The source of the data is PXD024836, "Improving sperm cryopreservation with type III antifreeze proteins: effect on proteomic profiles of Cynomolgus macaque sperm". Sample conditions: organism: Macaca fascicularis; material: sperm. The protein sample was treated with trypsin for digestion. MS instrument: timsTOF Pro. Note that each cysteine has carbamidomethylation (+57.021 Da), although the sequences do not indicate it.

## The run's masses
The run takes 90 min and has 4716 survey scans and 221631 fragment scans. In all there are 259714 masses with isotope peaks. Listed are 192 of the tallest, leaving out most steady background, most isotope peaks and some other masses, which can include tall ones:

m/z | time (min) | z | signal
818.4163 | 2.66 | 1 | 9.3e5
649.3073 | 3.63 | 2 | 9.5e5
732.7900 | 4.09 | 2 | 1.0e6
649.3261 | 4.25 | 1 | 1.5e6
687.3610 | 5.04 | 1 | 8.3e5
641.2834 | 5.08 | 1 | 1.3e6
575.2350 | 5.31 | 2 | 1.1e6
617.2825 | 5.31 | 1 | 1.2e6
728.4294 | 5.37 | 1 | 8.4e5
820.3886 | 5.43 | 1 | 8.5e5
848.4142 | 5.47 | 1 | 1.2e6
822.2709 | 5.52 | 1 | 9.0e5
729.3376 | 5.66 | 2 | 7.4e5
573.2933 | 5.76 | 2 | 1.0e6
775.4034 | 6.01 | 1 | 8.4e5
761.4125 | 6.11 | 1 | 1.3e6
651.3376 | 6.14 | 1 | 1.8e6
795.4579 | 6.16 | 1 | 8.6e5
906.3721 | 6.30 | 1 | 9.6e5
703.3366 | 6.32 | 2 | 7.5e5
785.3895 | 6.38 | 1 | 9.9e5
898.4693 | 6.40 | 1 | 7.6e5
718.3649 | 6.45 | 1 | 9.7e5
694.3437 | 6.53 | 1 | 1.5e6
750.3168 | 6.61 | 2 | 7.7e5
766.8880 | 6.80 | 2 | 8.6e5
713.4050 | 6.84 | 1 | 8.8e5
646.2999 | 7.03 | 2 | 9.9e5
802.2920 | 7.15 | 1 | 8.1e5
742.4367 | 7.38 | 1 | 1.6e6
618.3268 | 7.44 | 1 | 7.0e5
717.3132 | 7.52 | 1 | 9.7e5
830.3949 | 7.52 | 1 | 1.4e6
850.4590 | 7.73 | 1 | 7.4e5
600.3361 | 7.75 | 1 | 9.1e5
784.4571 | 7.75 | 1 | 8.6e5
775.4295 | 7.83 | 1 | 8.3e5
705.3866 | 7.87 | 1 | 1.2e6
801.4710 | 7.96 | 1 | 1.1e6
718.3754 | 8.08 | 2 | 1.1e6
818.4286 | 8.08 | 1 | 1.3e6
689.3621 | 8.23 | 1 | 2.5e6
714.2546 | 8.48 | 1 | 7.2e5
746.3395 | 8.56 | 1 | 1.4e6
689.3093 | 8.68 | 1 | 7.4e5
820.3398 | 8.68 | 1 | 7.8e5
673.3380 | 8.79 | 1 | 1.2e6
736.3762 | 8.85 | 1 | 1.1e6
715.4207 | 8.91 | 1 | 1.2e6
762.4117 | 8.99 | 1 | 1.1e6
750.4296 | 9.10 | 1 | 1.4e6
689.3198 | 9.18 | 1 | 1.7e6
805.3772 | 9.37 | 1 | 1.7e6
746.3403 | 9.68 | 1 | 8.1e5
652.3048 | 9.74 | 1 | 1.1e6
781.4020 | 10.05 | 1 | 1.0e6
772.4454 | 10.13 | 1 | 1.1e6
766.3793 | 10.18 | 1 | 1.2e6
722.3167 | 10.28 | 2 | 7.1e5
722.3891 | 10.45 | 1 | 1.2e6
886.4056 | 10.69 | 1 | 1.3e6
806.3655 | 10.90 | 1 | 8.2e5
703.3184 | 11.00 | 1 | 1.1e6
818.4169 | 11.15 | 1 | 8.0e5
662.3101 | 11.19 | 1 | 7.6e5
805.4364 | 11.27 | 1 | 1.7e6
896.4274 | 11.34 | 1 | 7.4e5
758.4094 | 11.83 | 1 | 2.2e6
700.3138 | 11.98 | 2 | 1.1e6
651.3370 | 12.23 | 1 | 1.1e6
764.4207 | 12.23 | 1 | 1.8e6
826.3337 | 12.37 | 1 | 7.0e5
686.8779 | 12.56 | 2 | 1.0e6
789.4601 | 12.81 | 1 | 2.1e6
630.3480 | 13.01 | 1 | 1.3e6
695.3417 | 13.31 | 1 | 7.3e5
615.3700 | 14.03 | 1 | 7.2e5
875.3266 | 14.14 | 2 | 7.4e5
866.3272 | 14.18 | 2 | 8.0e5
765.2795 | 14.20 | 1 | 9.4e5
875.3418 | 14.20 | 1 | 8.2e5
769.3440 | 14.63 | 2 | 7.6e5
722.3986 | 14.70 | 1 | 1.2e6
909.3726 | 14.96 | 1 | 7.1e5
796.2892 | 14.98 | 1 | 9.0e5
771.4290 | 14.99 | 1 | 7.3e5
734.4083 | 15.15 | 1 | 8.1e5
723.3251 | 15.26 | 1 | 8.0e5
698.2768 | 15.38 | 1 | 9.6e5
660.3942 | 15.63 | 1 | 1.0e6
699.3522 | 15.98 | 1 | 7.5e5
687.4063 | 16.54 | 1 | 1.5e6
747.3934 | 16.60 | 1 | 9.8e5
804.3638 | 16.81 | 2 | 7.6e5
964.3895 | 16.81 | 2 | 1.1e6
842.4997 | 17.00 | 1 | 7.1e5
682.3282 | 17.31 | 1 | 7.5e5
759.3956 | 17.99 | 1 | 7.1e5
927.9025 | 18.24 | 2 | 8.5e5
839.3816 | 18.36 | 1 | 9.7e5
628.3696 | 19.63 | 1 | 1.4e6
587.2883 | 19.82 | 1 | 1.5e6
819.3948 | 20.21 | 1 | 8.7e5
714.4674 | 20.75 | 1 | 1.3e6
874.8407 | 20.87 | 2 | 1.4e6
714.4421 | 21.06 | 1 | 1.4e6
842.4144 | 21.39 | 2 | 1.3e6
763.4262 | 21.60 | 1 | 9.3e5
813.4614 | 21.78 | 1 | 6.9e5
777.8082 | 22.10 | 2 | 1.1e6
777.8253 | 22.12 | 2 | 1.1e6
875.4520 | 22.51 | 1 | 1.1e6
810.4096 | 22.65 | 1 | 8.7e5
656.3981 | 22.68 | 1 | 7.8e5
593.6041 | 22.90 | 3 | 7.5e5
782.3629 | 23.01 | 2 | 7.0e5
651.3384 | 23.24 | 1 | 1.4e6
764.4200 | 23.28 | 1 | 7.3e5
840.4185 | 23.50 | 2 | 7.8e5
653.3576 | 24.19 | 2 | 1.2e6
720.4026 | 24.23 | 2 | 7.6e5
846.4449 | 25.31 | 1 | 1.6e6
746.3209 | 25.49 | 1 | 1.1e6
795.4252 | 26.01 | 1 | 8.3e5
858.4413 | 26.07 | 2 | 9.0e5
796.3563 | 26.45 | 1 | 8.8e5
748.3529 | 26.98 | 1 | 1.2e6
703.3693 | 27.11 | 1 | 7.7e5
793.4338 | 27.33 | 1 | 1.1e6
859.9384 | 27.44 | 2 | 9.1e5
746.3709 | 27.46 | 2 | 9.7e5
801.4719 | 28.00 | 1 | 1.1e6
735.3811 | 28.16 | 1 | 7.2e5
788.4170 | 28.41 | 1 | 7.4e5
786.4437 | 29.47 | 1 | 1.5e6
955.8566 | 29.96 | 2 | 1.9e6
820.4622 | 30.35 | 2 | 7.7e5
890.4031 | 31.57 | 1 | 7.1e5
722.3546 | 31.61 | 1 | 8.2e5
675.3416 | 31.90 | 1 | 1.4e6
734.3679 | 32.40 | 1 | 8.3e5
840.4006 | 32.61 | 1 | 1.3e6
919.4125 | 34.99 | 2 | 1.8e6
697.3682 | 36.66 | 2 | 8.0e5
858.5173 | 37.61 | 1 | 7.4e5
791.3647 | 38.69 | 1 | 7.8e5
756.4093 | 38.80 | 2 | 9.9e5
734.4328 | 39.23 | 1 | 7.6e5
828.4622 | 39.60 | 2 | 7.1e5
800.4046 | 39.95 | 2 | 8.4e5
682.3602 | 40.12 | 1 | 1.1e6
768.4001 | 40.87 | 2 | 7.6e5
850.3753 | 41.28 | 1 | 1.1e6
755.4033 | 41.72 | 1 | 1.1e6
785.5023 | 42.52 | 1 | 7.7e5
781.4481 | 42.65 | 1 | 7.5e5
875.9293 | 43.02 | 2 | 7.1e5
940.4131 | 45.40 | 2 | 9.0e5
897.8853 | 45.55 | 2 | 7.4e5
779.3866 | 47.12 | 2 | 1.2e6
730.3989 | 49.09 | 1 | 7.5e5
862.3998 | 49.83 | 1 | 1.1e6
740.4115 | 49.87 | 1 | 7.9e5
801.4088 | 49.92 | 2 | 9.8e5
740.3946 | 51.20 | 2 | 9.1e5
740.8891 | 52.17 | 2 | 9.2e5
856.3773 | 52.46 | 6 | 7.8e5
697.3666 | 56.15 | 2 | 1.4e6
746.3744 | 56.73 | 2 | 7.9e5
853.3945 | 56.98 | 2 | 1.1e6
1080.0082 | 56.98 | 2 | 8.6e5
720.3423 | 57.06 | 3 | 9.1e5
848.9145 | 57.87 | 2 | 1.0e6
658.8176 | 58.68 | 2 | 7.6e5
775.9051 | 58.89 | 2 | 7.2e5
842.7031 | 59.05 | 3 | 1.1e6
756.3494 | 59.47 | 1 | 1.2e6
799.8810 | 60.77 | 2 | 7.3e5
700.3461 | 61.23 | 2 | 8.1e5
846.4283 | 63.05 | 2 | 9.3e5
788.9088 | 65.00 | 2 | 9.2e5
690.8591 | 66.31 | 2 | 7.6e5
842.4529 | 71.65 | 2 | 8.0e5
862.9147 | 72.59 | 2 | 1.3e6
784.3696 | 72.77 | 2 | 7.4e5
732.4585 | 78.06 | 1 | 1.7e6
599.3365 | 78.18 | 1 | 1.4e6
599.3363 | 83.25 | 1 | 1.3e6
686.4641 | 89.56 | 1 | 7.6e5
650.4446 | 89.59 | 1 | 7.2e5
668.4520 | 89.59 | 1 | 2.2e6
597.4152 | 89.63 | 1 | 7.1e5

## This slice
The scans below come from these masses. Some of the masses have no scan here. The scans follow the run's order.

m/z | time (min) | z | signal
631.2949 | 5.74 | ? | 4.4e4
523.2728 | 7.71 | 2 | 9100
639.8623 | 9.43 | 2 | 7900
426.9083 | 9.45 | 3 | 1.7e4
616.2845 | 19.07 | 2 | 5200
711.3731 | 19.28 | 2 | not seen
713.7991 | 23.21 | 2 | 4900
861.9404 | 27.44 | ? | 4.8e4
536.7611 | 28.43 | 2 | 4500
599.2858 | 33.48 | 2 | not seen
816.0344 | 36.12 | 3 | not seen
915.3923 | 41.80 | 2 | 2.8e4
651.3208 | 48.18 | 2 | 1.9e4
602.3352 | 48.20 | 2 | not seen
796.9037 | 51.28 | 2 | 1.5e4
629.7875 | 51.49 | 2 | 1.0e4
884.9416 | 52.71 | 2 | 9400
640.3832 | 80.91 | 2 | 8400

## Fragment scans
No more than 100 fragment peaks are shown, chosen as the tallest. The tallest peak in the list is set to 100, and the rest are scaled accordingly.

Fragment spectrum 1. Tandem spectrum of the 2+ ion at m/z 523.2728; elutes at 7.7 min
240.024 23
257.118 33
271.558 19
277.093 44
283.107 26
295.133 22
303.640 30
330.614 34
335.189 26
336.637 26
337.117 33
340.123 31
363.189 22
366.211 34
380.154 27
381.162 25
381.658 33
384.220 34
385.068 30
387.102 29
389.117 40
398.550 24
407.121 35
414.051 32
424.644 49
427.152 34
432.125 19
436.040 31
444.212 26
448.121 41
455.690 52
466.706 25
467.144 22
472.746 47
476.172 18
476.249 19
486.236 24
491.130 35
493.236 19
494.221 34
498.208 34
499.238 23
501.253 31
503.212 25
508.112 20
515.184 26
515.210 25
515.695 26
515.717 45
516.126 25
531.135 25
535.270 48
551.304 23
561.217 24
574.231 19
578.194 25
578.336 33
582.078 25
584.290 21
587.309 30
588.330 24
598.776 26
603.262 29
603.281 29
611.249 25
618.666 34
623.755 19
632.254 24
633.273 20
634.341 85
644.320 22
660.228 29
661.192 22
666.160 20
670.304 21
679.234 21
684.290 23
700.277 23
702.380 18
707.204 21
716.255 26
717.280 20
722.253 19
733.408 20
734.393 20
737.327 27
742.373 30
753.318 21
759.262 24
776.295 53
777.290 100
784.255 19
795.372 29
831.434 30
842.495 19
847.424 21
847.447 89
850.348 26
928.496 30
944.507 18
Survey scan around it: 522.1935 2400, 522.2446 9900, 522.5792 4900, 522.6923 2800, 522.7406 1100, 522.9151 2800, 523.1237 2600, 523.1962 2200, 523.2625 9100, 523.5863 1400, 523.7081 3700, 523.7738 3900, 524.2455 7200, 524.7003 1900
Match: TPNVVEATSK
ID confidence: probable
Explained peaks: 847.447 [y(8)], 634.341 [y(6)], 535.270 [y(5)], 335.189 [y(3)], 733.408 [y(7)], 944.507 [y(9)]

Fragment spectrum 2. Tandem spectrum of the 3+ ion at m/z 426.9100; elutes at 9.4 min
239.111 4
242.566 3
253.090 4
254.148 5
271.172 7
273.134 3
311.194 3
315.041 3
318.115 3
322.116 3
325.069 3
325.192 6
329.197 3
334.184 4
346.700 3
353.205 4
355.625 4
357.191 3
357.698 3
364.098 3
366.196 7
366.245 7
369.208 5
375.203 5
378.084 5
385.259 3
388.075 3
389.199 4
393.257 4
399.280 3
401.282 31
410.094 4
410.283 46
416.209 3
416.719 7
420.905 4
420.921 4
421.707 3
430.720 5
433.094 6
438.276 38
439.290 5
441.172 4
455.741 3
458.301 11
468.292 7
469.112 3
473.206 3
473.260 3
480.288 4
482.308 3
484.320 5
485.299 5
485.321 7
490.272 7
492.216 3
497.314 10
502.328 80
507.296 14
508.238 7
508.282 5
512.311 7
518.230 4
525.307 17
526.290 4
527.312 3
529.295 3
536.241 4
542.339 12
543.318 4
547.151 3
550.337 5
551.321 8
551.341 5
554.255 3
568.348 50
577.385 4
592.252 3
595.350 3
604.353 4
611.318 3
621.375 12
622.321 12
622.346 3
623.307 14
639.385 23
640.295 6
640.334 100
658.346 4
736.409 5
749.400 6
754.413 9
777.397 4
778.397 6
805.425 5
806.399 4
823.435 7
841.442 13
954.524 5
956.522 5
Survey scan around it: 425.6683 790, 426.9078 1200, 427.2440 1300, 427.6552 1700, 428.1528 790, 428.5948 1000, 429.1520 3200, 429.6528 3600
Match: RAPISDHTLLR
ID confidence: secure
Explained peaks: 640.334 [b(6)], 502.328 [y(4)], 410.283 [a(4)], 438.276 [b(4)], 401.282 [y(3)], 639.385 [y(5)], 525.307 [b(5)], 623.307 [b(6)-NH3], 507.296 [b(5)-H2O], 841.442 [y(7)], 622.321 [b(6)-H2O], 621.375 [y(5)-H2O], 497.314 [a(5)], 754.413 [y(6)], 823.435 [y(7)-H2O], 271.172 [y(2)-NH3], 325.192 [b(3)], 749.400 [a(7)], 484.320 [y(4)-H2O], 954.524 [y(8)], 430.720 [b(8)-H2O++], 508.282 [b(5)-NH3], 369.208 [internal APIS], 485.299 [y(4)-NH3], 253.090 [internal DH], 420.905 [prec-H2O+++], 777.397 [b(7)], 239.111 [internal HT], 526.290 [y(9)++], 389.199 [b(7)++], 311.194 [y(5)-H2O++]

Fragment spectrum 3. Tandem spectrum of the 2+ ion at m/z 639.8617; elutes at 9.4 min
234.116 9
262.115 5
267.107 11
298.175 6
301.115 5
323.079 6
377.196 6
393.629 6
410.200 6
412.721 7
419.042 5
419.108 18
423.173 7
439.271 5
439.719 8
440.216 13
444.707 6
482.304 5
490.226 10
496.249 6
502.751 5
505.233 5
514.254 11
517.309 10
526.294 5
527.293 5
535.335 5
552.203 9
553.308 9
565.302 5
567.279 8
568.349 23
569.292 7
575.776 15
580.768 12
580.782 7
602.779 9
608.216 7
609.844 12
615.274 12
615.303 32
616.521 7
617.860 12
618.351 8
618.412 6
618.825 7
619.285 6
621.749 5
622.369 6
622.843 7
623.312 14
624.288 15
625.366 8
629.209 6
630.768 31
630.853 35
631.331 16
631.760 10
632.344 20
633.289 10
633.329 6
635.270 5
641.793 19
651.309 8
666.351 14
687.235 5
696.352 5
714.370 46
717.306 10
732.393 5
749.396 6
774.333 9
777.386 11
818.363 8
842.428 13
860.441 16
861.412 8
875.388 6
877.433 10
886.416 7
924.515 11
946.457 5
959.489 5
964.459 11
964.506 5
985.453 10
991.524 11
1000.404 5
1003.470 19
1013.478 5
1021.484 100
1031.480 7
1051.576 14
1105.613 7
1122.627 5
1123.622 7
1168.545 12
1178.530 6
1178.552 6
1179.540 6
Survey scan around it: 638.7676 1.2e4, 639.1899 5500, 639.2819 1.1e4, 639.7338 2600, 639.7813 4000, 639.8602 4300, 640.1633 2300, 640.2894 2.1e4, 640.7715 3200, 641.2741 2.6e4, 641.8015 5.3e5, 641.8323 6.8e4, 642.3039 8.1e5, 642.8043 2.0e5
Match: RAPISDHTLLR
ID confidence: probable
Explained peaks: 630.853 [prec-H2O++], 860.441 [b(8)-H2O], 1051.576 [y(9)], 623.312 [b(6)-NH3], 777.386 [b(7)], 991.524 [b(9)], 553.308 [y(10)-NH3++], 439.719 [b(8)++], 861.412 [b(8)-NH3], 1123.622 [y(10) M+1], 1105.613 [y(10)-NH3], 412.721 [y(7)-NH3++], 749.396 [a(7)], 622.369 [y(5)-NH3], 1122.627 [y(10)], 526.294 [y(9)++]

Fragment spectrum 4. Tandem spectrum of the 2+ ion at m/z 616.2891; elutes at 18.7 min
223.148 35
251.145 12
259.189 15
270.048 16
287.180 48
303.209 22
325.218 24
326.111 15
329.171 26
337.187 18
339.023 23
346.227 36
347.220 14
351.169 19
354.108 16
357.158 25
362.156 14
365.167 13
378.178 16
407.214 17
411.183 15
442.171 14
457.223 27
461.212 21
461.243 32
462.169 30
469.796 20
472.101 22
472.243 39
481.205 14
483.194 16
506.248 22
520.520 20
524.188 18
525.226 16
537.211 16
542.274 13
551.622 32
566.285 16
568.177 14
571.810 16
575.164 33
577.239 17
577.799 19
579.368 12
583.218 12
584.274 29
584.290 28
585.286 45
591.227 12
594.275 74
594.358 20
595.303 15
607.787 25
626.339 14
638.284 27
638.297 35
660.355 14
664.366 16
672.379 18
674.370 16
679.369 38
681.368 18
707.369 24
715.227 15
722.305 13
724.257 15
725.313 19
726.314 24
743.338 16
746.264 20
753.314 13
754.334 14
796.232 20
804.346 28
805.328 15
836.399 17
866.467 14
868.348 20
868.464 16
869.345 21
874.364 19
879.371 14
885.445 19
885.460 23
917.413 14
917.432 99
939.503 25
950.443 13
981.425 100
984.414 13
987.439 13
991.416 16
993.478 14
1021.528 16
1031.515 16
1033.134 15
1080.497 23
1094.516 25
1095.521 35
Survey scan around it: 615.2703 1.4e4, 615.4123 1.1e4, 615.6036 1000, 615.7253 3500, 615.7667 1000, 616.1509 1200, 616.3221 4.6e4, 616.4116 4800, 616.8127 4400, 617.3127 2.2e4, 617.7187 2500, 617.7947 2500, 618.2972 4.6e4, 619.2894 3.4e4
Match: HILDDIM[Oxidation]CAK
ID confidence: secure
Explained peaks: 981.425 [y(8)], 917.432 [y(8)-CH4SO], 679.369 [a(6)], 638.297 [y(5)], 461.243 [b(4)-H2O], 804.346 [y(7)-CH4SO], 584.290 [prec-CH4SO++], 1094.516 [y(9)], 707.369 [b(6)], 461.212 [y(4)-CH4SO], 869.345 [y(7) M+1], 868.348 [y(7)], 836.399 [b(7)-H2O], 378.178 [y(3)]

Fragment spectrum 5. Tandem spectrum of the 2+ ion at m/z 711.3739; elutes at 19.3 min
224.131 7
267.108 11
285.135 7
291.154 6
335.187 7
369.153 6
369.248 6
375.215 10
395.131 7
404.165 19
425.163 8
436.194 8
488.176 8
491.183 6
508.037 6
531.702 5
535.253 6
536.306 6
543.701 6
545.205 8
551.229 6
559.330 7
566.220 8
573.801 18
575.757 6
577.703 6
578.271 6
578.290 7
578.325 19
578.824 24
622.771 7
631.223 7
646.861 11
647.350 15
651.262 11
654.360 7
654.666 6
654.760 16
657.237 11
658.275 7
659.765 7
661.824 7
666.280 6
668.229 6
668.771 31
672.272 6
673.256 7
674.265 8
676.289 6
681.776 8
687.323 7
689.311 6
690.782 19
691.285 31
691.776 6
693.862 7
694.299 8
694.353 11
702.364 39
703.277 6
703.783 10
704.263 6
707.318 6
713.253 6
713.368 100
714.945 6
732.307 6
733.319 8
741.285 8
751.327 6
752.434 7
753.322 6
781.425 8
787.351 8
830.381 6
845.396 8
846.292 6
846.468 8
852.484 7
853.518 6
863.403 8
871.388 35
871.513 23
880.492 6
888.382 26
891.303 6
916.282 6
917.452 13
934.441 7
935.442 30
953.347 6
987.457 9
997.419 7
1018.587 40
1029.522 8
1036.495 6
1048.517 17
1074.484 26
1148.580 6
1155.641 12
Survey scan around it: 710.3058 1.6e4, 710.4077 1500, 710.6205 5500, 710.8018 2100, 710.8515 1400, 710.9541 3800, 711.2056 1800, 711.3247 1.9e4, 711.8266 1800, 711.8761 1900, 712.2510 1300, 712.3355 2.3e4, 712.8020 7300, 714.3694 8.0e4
Match: EHHFQAIALVEK
ID confidence: secure
Explained peaks: 1018.587 [y(9)], 702.364 [prec-H2O++], 578.824 [y(10)++ M+1], 871.513 [y(8)], 404.165 [b(3)], 578.325 [y(10)++], 573.801 [b(10)++], 1155.641 [y(10)], 267.108 [b(2)], 646.861 [y(11)++], 375.215 [y(3)], 845.396 [b(7)-H2O], 863.403 [b(7)], 1029.522 [b(9)-H2O], 559.330 [y(5)], 934.441 [b(8)], 369.248 [internal AIAL], 853.518 [y(8)-H2O], 551.229 [b(4)], 732.307 [b(6)-H2O]

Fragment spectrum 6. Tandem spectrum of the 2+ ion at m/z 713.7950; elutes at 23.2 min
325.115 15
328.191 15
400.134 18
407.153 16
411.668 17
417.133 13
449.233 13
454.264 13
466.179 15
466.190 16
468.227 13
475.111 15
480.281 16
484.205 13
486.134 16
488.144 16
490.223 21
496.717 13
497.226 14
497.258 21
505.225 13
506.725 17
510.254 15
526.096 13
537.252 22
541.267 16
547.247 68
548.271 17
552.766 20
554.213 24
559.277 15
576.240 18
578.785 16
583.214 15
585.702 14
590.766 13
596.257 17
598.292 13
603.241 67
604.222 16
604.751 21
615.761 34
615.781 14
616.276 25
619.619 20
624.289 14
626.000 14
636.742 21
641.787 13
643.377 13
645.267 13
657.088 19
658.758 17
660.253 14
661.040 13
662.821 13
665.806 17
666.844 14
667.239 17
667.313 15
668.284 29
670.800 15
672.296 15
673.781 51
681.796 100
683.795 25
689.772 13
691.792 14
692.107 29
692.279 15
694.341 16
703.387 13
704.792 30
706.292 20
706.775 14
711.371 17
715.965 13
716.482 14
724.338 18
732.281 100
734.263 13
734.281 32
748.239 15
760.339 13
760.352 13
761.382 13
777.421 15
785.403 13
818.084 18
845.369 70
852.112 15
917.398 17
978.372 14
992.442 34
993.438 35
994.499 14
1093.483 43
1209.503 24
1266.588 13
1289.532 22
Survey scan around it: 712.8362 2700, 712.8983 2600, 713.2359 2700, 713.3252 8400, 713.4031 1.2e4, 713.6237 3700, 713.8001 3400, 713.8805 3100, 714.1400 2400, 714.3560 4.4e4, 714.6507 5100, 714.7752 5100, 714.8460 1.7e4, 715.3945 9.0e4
Match: M[Oxidation]ADTFLEHMCR
ID confidence: secure
Explained peaks: 681.796 [prec-CH4SO++], 732.281 [y(5)], 845.369 [y(6)], 547.247 [y(8)++], 603.241 [y(4)], 1093.483 [y(8)], 993.438 [y(7) M+1], 992.442 [y(7)], 704.792 [prec-H2O++], 604.751 [y(9)++], 596.257 [y(9)-NH3++], 466.190 [y(3)], 496.717 [y(7)++], 417.133 [b(4)-H2O]

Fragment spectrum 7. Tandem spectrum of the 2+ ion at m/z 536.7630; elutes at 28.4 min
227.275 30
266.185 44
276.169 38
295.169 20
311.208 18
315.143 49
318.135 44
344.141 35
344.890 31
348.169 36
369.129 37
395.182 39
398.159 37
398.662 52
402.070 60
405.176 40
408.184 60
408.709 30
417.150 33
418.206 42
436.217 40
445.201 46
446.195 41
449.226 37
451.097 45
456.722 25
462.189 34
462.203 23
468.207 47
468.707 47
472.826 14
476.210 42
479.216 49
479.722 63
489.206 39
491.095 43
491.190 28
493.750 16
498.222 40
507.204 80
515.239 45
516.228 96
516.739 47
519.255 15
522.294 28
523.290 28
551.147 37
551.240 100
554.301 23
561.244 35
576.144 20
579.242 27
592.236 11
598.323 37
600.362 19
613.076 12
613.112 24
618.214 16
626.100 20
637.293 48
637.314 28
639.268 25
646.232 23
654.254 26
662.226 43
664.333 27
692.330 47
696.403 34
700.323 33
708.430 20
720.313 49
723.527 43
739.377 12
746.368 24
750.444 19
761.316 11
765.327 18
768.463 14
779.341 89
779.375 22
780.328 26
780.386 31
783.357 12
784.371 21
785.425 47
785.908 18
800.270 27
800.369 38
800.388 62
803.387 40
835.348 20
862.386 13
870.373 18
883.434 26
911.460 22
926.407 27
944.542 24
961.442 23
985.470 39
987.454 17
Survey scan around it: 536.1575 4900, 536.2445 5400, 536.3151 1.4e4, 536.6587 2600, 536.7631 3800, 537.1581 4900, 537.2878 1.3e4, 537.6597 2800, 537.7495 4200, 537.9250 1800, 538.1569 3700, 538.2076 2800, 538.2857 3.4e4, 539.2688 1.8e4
Match: SGKYDLDFK
ID confidence: uncertain
Explained peaks: 551.240 [b(5)], 800.388 [y(6)], 418.206 [b(4)-H2O], 436.217 [b(4)], 276.169 [y(2)-H2O], 522.294 [y(4)], 637.314 [y(5)], 664.333 [b(6)], 911.460 [y(7)-NH3], 783.357 [y(6)-NH3]

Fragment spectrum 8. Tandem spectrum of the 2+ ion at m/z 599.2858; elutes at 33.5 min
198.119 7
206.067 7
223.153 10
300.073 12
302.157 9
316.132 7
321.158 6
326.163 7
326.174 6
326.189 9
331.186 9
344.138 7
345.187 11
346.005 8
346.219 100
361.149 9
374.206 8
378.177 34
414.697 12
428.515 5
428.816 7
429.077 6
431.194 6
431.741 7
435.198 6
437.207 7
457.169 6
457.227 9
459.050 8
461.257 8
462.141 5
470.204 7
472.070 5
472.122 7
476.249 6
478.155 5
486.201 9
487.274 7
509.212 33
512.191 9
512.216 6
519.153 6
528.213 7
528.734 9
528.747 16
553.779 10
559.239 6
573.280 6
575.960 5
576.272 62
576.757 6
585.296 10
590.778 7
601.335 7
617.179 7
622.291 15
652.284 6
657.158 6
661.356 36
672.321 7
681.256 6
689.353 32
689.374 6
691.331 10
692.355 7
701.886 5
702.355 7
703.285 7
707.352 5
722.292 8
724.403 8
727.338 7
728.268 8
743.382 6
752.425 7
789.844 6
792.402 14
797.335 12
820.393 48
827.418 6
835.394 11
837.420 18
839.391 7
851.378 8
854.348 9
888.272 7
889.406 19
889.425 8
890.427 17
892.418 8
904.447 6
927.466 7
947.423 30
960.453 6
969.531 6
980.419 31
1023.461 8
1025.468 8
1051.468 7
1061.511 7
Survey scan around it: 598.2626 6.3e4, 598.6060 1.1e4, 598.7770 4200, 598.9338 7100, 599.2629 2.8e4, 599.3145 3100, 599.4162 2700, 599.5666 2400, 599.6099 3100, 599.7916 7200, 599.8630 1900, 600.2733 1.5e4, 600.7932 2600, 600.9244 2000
Match: HILD[Dehydrated]DIMCAK
ID confidence: uncertain
Next best: HILDD[Dehydrated]IMCAK - uncertain
The fragments leave the site open.
Explained peaks under the best match: 346.219 [b(3)-H2O], 576.272 [b(5)], 820.393 [b(7)], 661.356 [a(6)], 378.177 [y(3)], 509.212 [y(4)], 689.353 [b(6)], 980.419 [b(8)], 947.423 [y(8)], 622.291 [y(5)], 792.402 [a(7)], 345.187 [b(6)++], 223.153 [a(2)], 361.149 [y(3)-NH3], 1023.461 [a(9)], 1051.468 [b(9)], 590.778 [prec-NH3++], 457.169 [internal D[Dehydrated]DIM]

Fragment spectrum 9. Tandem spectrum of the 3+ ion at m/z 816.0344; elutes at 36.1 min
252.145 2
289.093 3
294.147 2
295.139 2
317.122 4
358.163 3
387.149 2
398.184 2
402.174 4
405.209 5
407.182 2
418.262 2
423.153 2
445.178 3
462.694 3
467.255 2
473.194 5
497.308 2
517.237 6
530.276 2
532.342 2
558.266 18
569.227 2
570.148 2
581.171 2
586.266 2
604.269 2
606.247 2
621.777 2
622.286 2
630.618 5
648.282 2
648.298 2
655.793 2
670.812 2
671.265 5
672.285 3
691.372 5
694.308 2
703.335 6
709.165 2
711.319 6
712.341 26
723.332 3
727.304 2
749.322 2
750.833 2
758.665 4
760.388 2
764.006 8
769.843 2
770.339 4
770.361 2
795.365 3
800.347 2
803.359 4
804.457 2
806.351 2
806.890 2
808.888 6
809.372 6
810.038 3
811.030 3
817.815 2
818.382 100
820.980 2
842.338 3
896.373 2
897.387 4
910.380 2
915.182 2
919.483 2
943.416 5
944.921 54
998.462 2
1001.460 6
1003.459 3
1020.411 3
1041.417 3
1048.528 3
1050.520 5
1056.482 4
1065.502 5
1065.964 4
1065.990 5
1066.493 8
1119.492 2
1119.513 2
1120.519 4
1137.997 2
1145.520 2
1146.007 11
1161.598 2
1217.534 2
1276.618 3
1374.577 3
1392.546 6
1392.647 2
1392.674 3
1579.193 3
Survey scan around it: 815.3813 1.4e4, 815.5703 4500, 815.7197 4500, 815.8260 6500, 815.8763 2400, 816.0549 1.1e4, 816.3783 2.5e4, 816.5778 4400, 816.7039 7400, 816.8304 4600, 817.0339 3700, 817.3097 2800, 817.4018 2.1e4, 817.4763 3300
Match: GVCQLPGESHYVSFDGSNHSIR
ID confidence: uncertain
Explained peaks: 944.921 [y(17)++], 712.341 [b(7)], 558.266 [b(5)], 764.006 [y(20)+++], 1001.460 [y(18)++], 1065.502 [y(19)++], 803.359 [y(14)++], 1056.482 [y(19)-H2O++], 402.174 [internal CQL], 317.122 [b(3)], 810.038 [prec-H2O+++], 445.178 [b(4)], 1119.513 [y(10)], 655.793 [b(12)-NH3++], 1145.520 [y(20)++], 606.247 [b(11)-NH3++], 750.833 [y(13)-H2O++]

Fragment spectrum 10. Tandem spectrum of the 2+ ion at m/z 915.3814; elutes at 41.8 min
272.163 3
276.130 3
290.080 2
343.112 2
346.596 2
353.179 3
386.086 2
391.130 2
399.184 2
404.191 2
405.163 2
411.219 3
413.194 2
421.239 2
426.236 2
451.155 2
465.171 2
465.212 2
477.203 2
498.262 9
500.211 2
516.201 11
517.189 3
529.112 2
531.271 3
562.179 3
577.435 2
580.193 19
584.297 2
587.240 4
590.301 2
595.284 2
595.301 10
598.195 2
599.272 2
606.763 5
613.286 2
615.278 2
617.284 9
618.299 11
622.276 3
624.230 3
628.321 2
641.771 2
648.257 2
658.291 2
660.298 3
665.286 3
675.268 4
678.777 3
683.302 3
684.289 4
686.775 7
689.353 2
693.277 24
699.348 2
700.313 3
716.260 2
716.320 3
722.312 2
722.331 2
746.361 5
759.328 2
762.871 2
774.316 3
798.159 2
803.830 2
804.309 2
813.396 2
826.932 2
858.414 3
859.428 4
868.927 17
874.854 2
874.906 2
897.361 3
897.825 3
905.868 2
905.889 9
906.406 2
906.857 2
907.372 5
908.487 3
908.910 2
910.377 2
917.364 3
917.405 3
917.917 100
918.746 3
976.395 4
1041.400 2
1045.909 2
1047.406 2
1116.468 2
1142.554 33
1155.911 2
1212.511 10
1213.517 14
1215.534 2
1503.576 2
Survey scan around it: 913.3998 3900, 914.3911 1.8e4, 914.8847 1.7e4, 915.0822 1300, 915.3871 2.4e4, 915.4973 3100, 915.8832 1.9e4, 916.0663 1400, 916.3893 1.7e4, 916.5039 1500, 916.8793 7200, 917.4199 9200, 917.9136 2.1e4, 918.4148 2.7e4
Match: [Gln->pyro-Glu]-QEFQAPVCGFPCNHR
ID confidence: probable
Explained peaks: 516.201 [b(4)], 684.289 [b(6)], 587.240 [b(5)], 622.276 [y(10)++], 683.302 [y(5)], 906.406 [prec-H2O++], 1047.406 [y(8)], 906.857 [prec-NH3++]

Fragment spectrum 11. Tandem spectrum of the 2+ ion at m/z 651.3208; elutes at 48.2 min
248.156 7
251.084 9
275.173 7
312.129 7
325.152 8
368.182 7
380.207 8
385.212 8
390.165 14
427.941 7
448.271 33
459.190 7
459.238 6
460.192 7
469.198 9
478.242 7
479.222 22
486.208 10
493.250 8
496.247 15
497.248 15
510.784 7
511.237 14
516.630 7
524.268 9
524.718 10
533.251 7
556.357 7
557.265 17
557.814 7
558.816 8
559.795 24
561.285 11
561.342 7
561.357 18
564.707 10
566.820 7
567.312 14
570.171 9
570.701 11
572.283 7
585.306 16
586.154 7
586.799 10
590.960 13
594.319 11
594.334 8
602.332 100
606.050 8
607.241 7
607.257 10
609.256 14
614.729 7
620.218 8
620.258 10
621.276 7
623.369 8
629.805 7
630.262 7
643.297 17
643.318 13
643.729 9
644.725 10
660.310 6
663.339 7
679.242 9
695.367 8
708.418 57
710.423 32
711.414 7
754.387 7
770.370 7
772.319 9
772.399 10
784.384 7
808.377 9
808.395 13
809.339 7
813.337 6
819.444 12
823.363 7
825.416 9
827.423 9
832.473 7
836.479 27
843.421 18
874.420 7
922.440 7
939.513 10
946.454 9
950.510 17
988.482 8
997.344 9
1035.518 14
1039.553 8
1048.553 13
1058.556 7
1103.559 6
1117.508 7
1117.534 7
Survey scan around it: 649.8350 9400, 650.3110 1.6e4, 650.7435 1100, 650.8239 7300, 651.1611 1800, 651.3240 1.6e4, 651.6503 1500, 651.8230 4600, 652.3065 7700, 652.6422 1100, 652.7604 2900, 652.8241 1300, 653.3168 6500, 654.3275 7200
Match: ALS[Phospho]NQFISITK
ID confidence: favoured
Next best: ALS[Phospho]NQFISLTK - outside chance
These differ only by I and L, which have the same mass.
Explained peaks under the best match: 602.332 [prec-H3PO4++], 708.418 [y(6)], 448.271 [y(4)], 836.479 [y(7)], 561.357 [y(5)], 843.421 [b(8)-H3PO4], 950.510 [y(8)], 496.247 [b(5)-H3PO4], 643.318 [b(6)-H3PO4], 819.444 [y(7)-NH3], 1117.534 [y(9)], 566.820 [y(10)-H3PO4++], 368.182 [b(4)-H3PO4], 248.156 [y(2)]

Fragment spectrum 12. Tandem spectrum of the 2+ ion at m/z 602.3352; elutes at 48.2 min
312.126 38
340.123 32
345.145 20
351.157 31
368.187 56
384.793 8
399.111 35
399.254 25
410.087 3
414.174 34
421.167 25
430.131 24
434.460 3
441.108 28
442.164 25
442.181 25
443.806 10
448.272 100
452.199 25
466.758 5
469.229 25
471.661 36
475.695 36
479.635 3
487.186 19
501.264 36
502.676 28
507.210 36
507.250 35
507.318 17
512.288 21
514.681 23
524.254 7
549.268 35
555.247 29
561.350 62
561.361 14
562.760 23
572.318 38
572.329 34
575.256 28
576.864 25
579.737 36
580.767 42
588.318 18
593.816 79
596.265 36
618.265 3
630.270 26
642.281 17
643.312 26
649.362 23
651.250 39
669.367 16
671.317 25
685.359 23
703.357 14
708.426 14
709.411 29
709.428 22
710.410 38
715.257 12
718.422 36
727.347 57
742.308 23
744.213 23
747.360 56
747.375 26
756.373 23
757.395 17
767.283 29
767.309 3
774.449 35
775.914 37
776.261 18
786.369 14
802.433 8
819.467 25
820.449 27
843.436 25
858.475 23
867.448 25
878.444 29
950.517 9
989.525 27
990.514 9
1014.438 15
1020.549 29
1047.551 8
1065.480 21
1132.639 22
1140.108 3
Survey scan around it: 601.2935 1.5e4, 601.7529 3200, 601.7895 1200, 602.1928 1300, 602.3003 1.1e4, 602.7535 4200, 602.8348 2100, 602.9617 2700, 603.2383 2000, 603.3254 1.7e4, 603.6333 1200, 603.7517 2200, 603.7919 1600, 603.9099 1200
Match: ALS[Dehydrated]NQFISITK
ID confidence: favoured
Next best: ALS[Dehydrated]NQFISLTK - outside chance
These differ only by I and L, which have the same mass.
Explained peaks under the best match: 448.272 [y(4)], 593.816 [prec-NH3++], 368.187 [b(4)], 501.264 [y(9)-H2O++], 351.157 [b(4)-NH3], 643.312 [b(6)], 819.467 [y(7)-NH3], 843.436 [b(8)], 1132.639 [y(10)], 561.361 [y(5)], 708.426 [y(6)], 950.517 [y(8)], 466.758 [y(8)-H2O++]

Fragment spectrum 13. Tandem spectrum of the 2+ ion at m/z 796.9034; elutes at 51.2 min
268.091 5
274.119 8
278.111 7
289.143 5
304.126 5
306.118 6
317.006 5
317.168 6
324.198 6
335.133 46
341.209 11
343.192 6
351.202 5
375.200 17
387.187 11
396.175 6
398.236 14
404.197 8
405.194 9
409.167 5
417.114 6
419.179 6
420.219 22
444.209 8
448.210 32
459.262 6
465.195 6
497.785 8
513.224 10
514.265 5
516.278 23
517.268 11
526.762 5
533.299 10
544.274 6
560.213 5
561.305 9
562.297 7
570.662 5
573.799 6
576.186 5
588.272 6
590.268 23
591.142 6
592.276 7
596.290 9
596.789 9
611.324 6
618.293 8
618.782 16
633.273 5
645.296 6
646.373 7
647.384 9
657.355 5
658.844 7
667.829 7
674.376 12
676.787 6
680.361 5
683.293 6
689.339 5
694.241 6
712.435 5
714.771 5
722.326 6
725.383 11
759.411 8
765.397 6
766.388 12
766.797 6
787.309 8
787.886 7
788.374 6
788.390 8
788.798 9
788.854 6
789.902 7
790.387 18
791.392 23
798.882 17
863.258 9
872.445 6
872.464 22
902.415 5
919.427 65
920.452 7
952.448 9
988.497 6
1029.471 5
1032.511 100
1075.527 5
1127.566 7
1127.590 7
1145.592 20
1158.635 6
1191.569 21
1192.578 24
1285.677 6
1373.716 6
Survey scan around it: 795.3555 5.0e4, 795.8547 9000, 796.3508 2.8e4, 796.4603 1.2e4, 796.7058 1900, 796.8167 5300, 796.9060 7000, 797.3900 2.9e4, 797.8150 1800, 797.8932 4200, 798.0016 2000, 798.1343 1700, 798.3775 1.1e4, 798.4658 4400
Match: GYNLILETVNAEEK
ID confidence: secure
Explained peaks: 1032.511 [y(9)], 919.427 [y(8)], 335.133 [b(3)], 448.210 [b(4)], 590.268 [y(5)], 420.219 [a(4)], 1145.592 [y(10)], 790.387 [y(7)], 674.376 [b(6)], 387.187 [y(3)-H2O], 405.194 [y(3)], 788.390 [prec-NH3++], 1127.590 [y(10)-H2O], 544.274 [b(5)-NH3], 689.339 [y(6)], 657.355 [b(6)-NH3]

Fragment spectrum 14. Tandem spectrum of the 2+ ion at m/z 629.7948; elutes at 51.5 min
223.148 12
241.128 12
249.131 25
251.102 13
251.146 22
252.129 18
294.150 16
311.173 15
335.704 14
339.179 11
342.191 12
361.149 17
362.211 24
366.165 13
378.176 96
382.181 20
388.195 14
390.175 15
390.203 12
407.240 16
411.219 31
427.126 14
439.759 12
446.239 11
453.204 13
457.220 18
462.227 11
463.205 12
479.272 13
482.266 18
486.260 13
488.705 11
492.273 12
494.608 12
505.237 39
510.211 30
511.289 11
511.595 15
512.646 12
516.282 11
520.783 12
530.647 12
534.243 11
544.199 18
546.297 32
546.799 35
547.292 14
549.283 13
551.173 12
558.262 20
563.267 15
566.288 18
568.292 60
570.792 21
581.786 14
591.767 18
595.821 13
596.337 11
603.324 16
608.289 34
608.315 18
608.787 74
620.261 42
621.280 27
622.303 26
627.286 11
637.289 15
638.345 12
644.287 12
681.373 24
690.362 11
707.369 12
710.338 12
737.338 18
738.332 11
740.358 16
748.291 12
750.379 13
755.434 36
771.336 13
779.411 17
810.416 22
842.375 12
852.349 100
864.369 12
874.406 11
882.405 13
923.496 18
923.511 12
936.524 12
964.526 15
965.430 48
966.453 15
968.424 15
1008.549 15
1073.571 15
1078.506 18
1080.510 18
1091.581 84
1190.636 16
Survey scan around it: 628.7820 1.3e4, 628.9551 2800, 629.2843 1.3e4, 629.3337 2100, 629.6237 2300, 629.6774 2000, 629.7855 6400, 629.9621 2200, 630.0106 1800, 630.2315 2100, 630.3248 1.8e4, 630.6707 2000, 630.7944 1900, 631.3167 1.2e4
Match: [Carbamyl]-HILDDIMCAK
ID confidence: probable
Explained peaks: 852.349 [y(7)], 378.176 [y(3)], 965.430 [y(8)], 621.280 [prec-NH3++], 622.303 [y(5)], 1078.506 [y(9)], 737.338 [y(6)], 361.149 [y(3)-NH3], 407.240 [b(3)], 294.150 [b(2)], 637.289 [b(5)], 750.379 [b(6)]

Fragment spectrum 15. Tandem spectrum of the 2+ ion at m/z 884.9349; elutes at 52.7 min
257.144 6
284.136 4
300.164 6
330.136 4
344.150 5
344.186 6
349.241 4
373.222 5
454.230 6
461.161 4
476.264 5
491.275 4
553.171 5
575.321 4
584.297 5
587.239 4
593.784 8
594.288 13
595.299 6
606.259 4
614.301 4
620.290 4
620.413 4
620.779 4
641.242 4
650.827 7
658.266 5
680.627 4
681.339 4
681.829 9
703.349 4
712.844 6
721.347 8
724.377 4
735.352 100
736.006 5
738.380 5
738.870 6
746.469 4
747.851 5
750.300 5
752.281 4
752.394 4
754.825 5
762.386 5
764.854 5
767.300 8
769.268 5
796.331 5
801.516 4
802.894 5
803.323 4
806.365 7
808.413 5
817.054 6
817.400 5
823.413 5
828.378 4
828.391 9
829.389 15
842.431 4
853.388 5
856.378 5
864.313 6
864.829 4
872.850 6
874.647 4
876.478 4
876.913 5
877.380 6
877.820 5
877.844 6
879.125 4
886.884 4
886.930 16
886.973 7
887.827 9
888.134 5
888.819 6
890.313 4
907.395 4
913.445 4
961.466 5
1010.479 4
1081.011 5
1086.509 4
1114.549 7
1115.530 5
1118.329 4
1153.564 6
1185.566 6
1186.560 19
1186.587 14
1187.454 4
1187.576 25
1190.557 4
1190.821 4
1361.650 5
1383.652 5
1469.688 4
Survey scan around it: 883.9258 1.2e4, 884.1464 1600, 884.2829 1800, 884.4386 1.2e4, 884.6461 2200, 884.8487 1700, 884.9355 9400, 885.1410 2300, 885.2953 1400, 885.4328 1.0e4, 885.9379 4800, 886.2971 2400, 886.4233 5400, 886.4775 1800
Match: no reliable match

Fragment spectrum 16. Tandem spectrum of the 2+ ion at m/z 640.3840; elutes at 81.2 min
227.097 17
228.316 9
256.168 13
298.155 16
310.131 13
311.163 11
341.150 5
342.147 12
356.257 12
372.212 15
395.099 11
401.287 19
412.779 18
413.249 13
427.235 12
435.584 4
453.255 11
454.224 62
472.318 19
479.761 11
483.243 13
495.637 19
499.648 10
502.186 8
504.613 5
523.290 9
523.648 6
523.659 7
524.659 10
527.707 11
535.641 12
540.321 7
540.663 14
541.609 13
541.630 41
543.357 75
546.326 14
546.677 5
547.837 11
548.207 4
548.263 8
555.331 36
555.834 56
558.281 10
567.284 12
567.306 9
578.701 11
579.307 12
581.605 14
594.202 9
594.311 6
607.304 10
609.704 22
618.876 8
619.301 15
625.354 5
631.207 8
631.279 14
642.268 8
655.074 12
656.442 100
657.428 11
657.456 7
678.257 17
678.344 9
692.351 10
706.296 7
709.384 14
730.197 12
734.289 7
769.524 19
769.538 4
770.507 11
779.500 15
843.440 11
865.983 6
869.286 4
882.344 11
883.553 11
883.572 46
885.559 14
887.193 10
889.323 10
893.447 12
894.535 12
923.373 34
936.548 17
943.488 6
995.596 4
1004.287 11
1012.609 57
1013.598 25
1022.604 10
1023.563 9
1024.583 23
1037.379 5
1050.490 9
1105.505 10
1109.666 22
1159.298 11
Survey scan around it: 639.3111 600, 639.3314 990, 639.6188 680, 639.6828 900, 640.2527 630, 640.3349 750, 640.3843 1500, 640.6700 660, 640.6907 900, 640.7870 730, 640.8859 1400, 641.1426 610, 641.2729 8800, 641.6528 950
Match: GIPENLIAALLR
ID confidence: secure
Explained peaks: 656.442 [y(6)], 543.357 [y(5)], 454.224 [internal IPEN], 1012.609 [y(9)], 883.572 [y(8)], 555.331 [y(10)++], 1109.666 [y(10)], 401.287 [y(3)], 472.318 [y(4)], 769.524 [y(7)], 546.326 [y(10)-H2O++], 607.304 [b(6)-NH3], 567.306 [internal PENLI], 995.596 [y(9)-NH3]

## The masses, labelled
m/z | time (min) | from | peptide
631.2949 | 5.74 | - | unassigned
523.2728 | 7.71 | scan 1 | TPNVVEATSK
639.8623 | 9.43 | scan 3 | RAPISDHTLLR
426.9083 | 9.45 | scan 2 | RAPISDHTLLR
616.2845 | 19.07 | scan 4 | HILDDIM[Oxidation]CAK
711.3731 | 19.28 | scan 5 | EHHFQAIALVEK
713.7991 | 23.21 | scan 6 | M[Oxidation]ADTFLEHMCR
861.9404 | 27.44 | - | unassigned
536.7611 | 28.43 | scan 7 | SGKYDLDFK (only a guess)
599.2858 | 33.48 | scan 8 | HILD[Dehydrated]DIMCAK (site uncertain)
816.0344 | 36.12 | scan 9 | GVCQLPGESHYVSFDGSNHSIR (uncertain)
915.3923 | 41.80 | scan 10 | [Gln->pyro-Glu]-QEFQAPVCGFPCNHR
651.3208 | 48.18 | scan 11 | ALS[Phospho]NQFISITK (I or L uncertain)
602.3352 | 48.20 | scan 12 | ALS[Dehydrated]NQFISITK (I or L uncertain)
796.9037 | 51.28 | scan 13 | GYNLILETVNAEEK
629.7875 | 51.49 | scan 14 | [Carbamyl]-HILDDIMCAK
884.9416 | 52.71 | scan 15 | unassigned
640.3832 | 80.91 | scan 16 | GIPENLIAALLR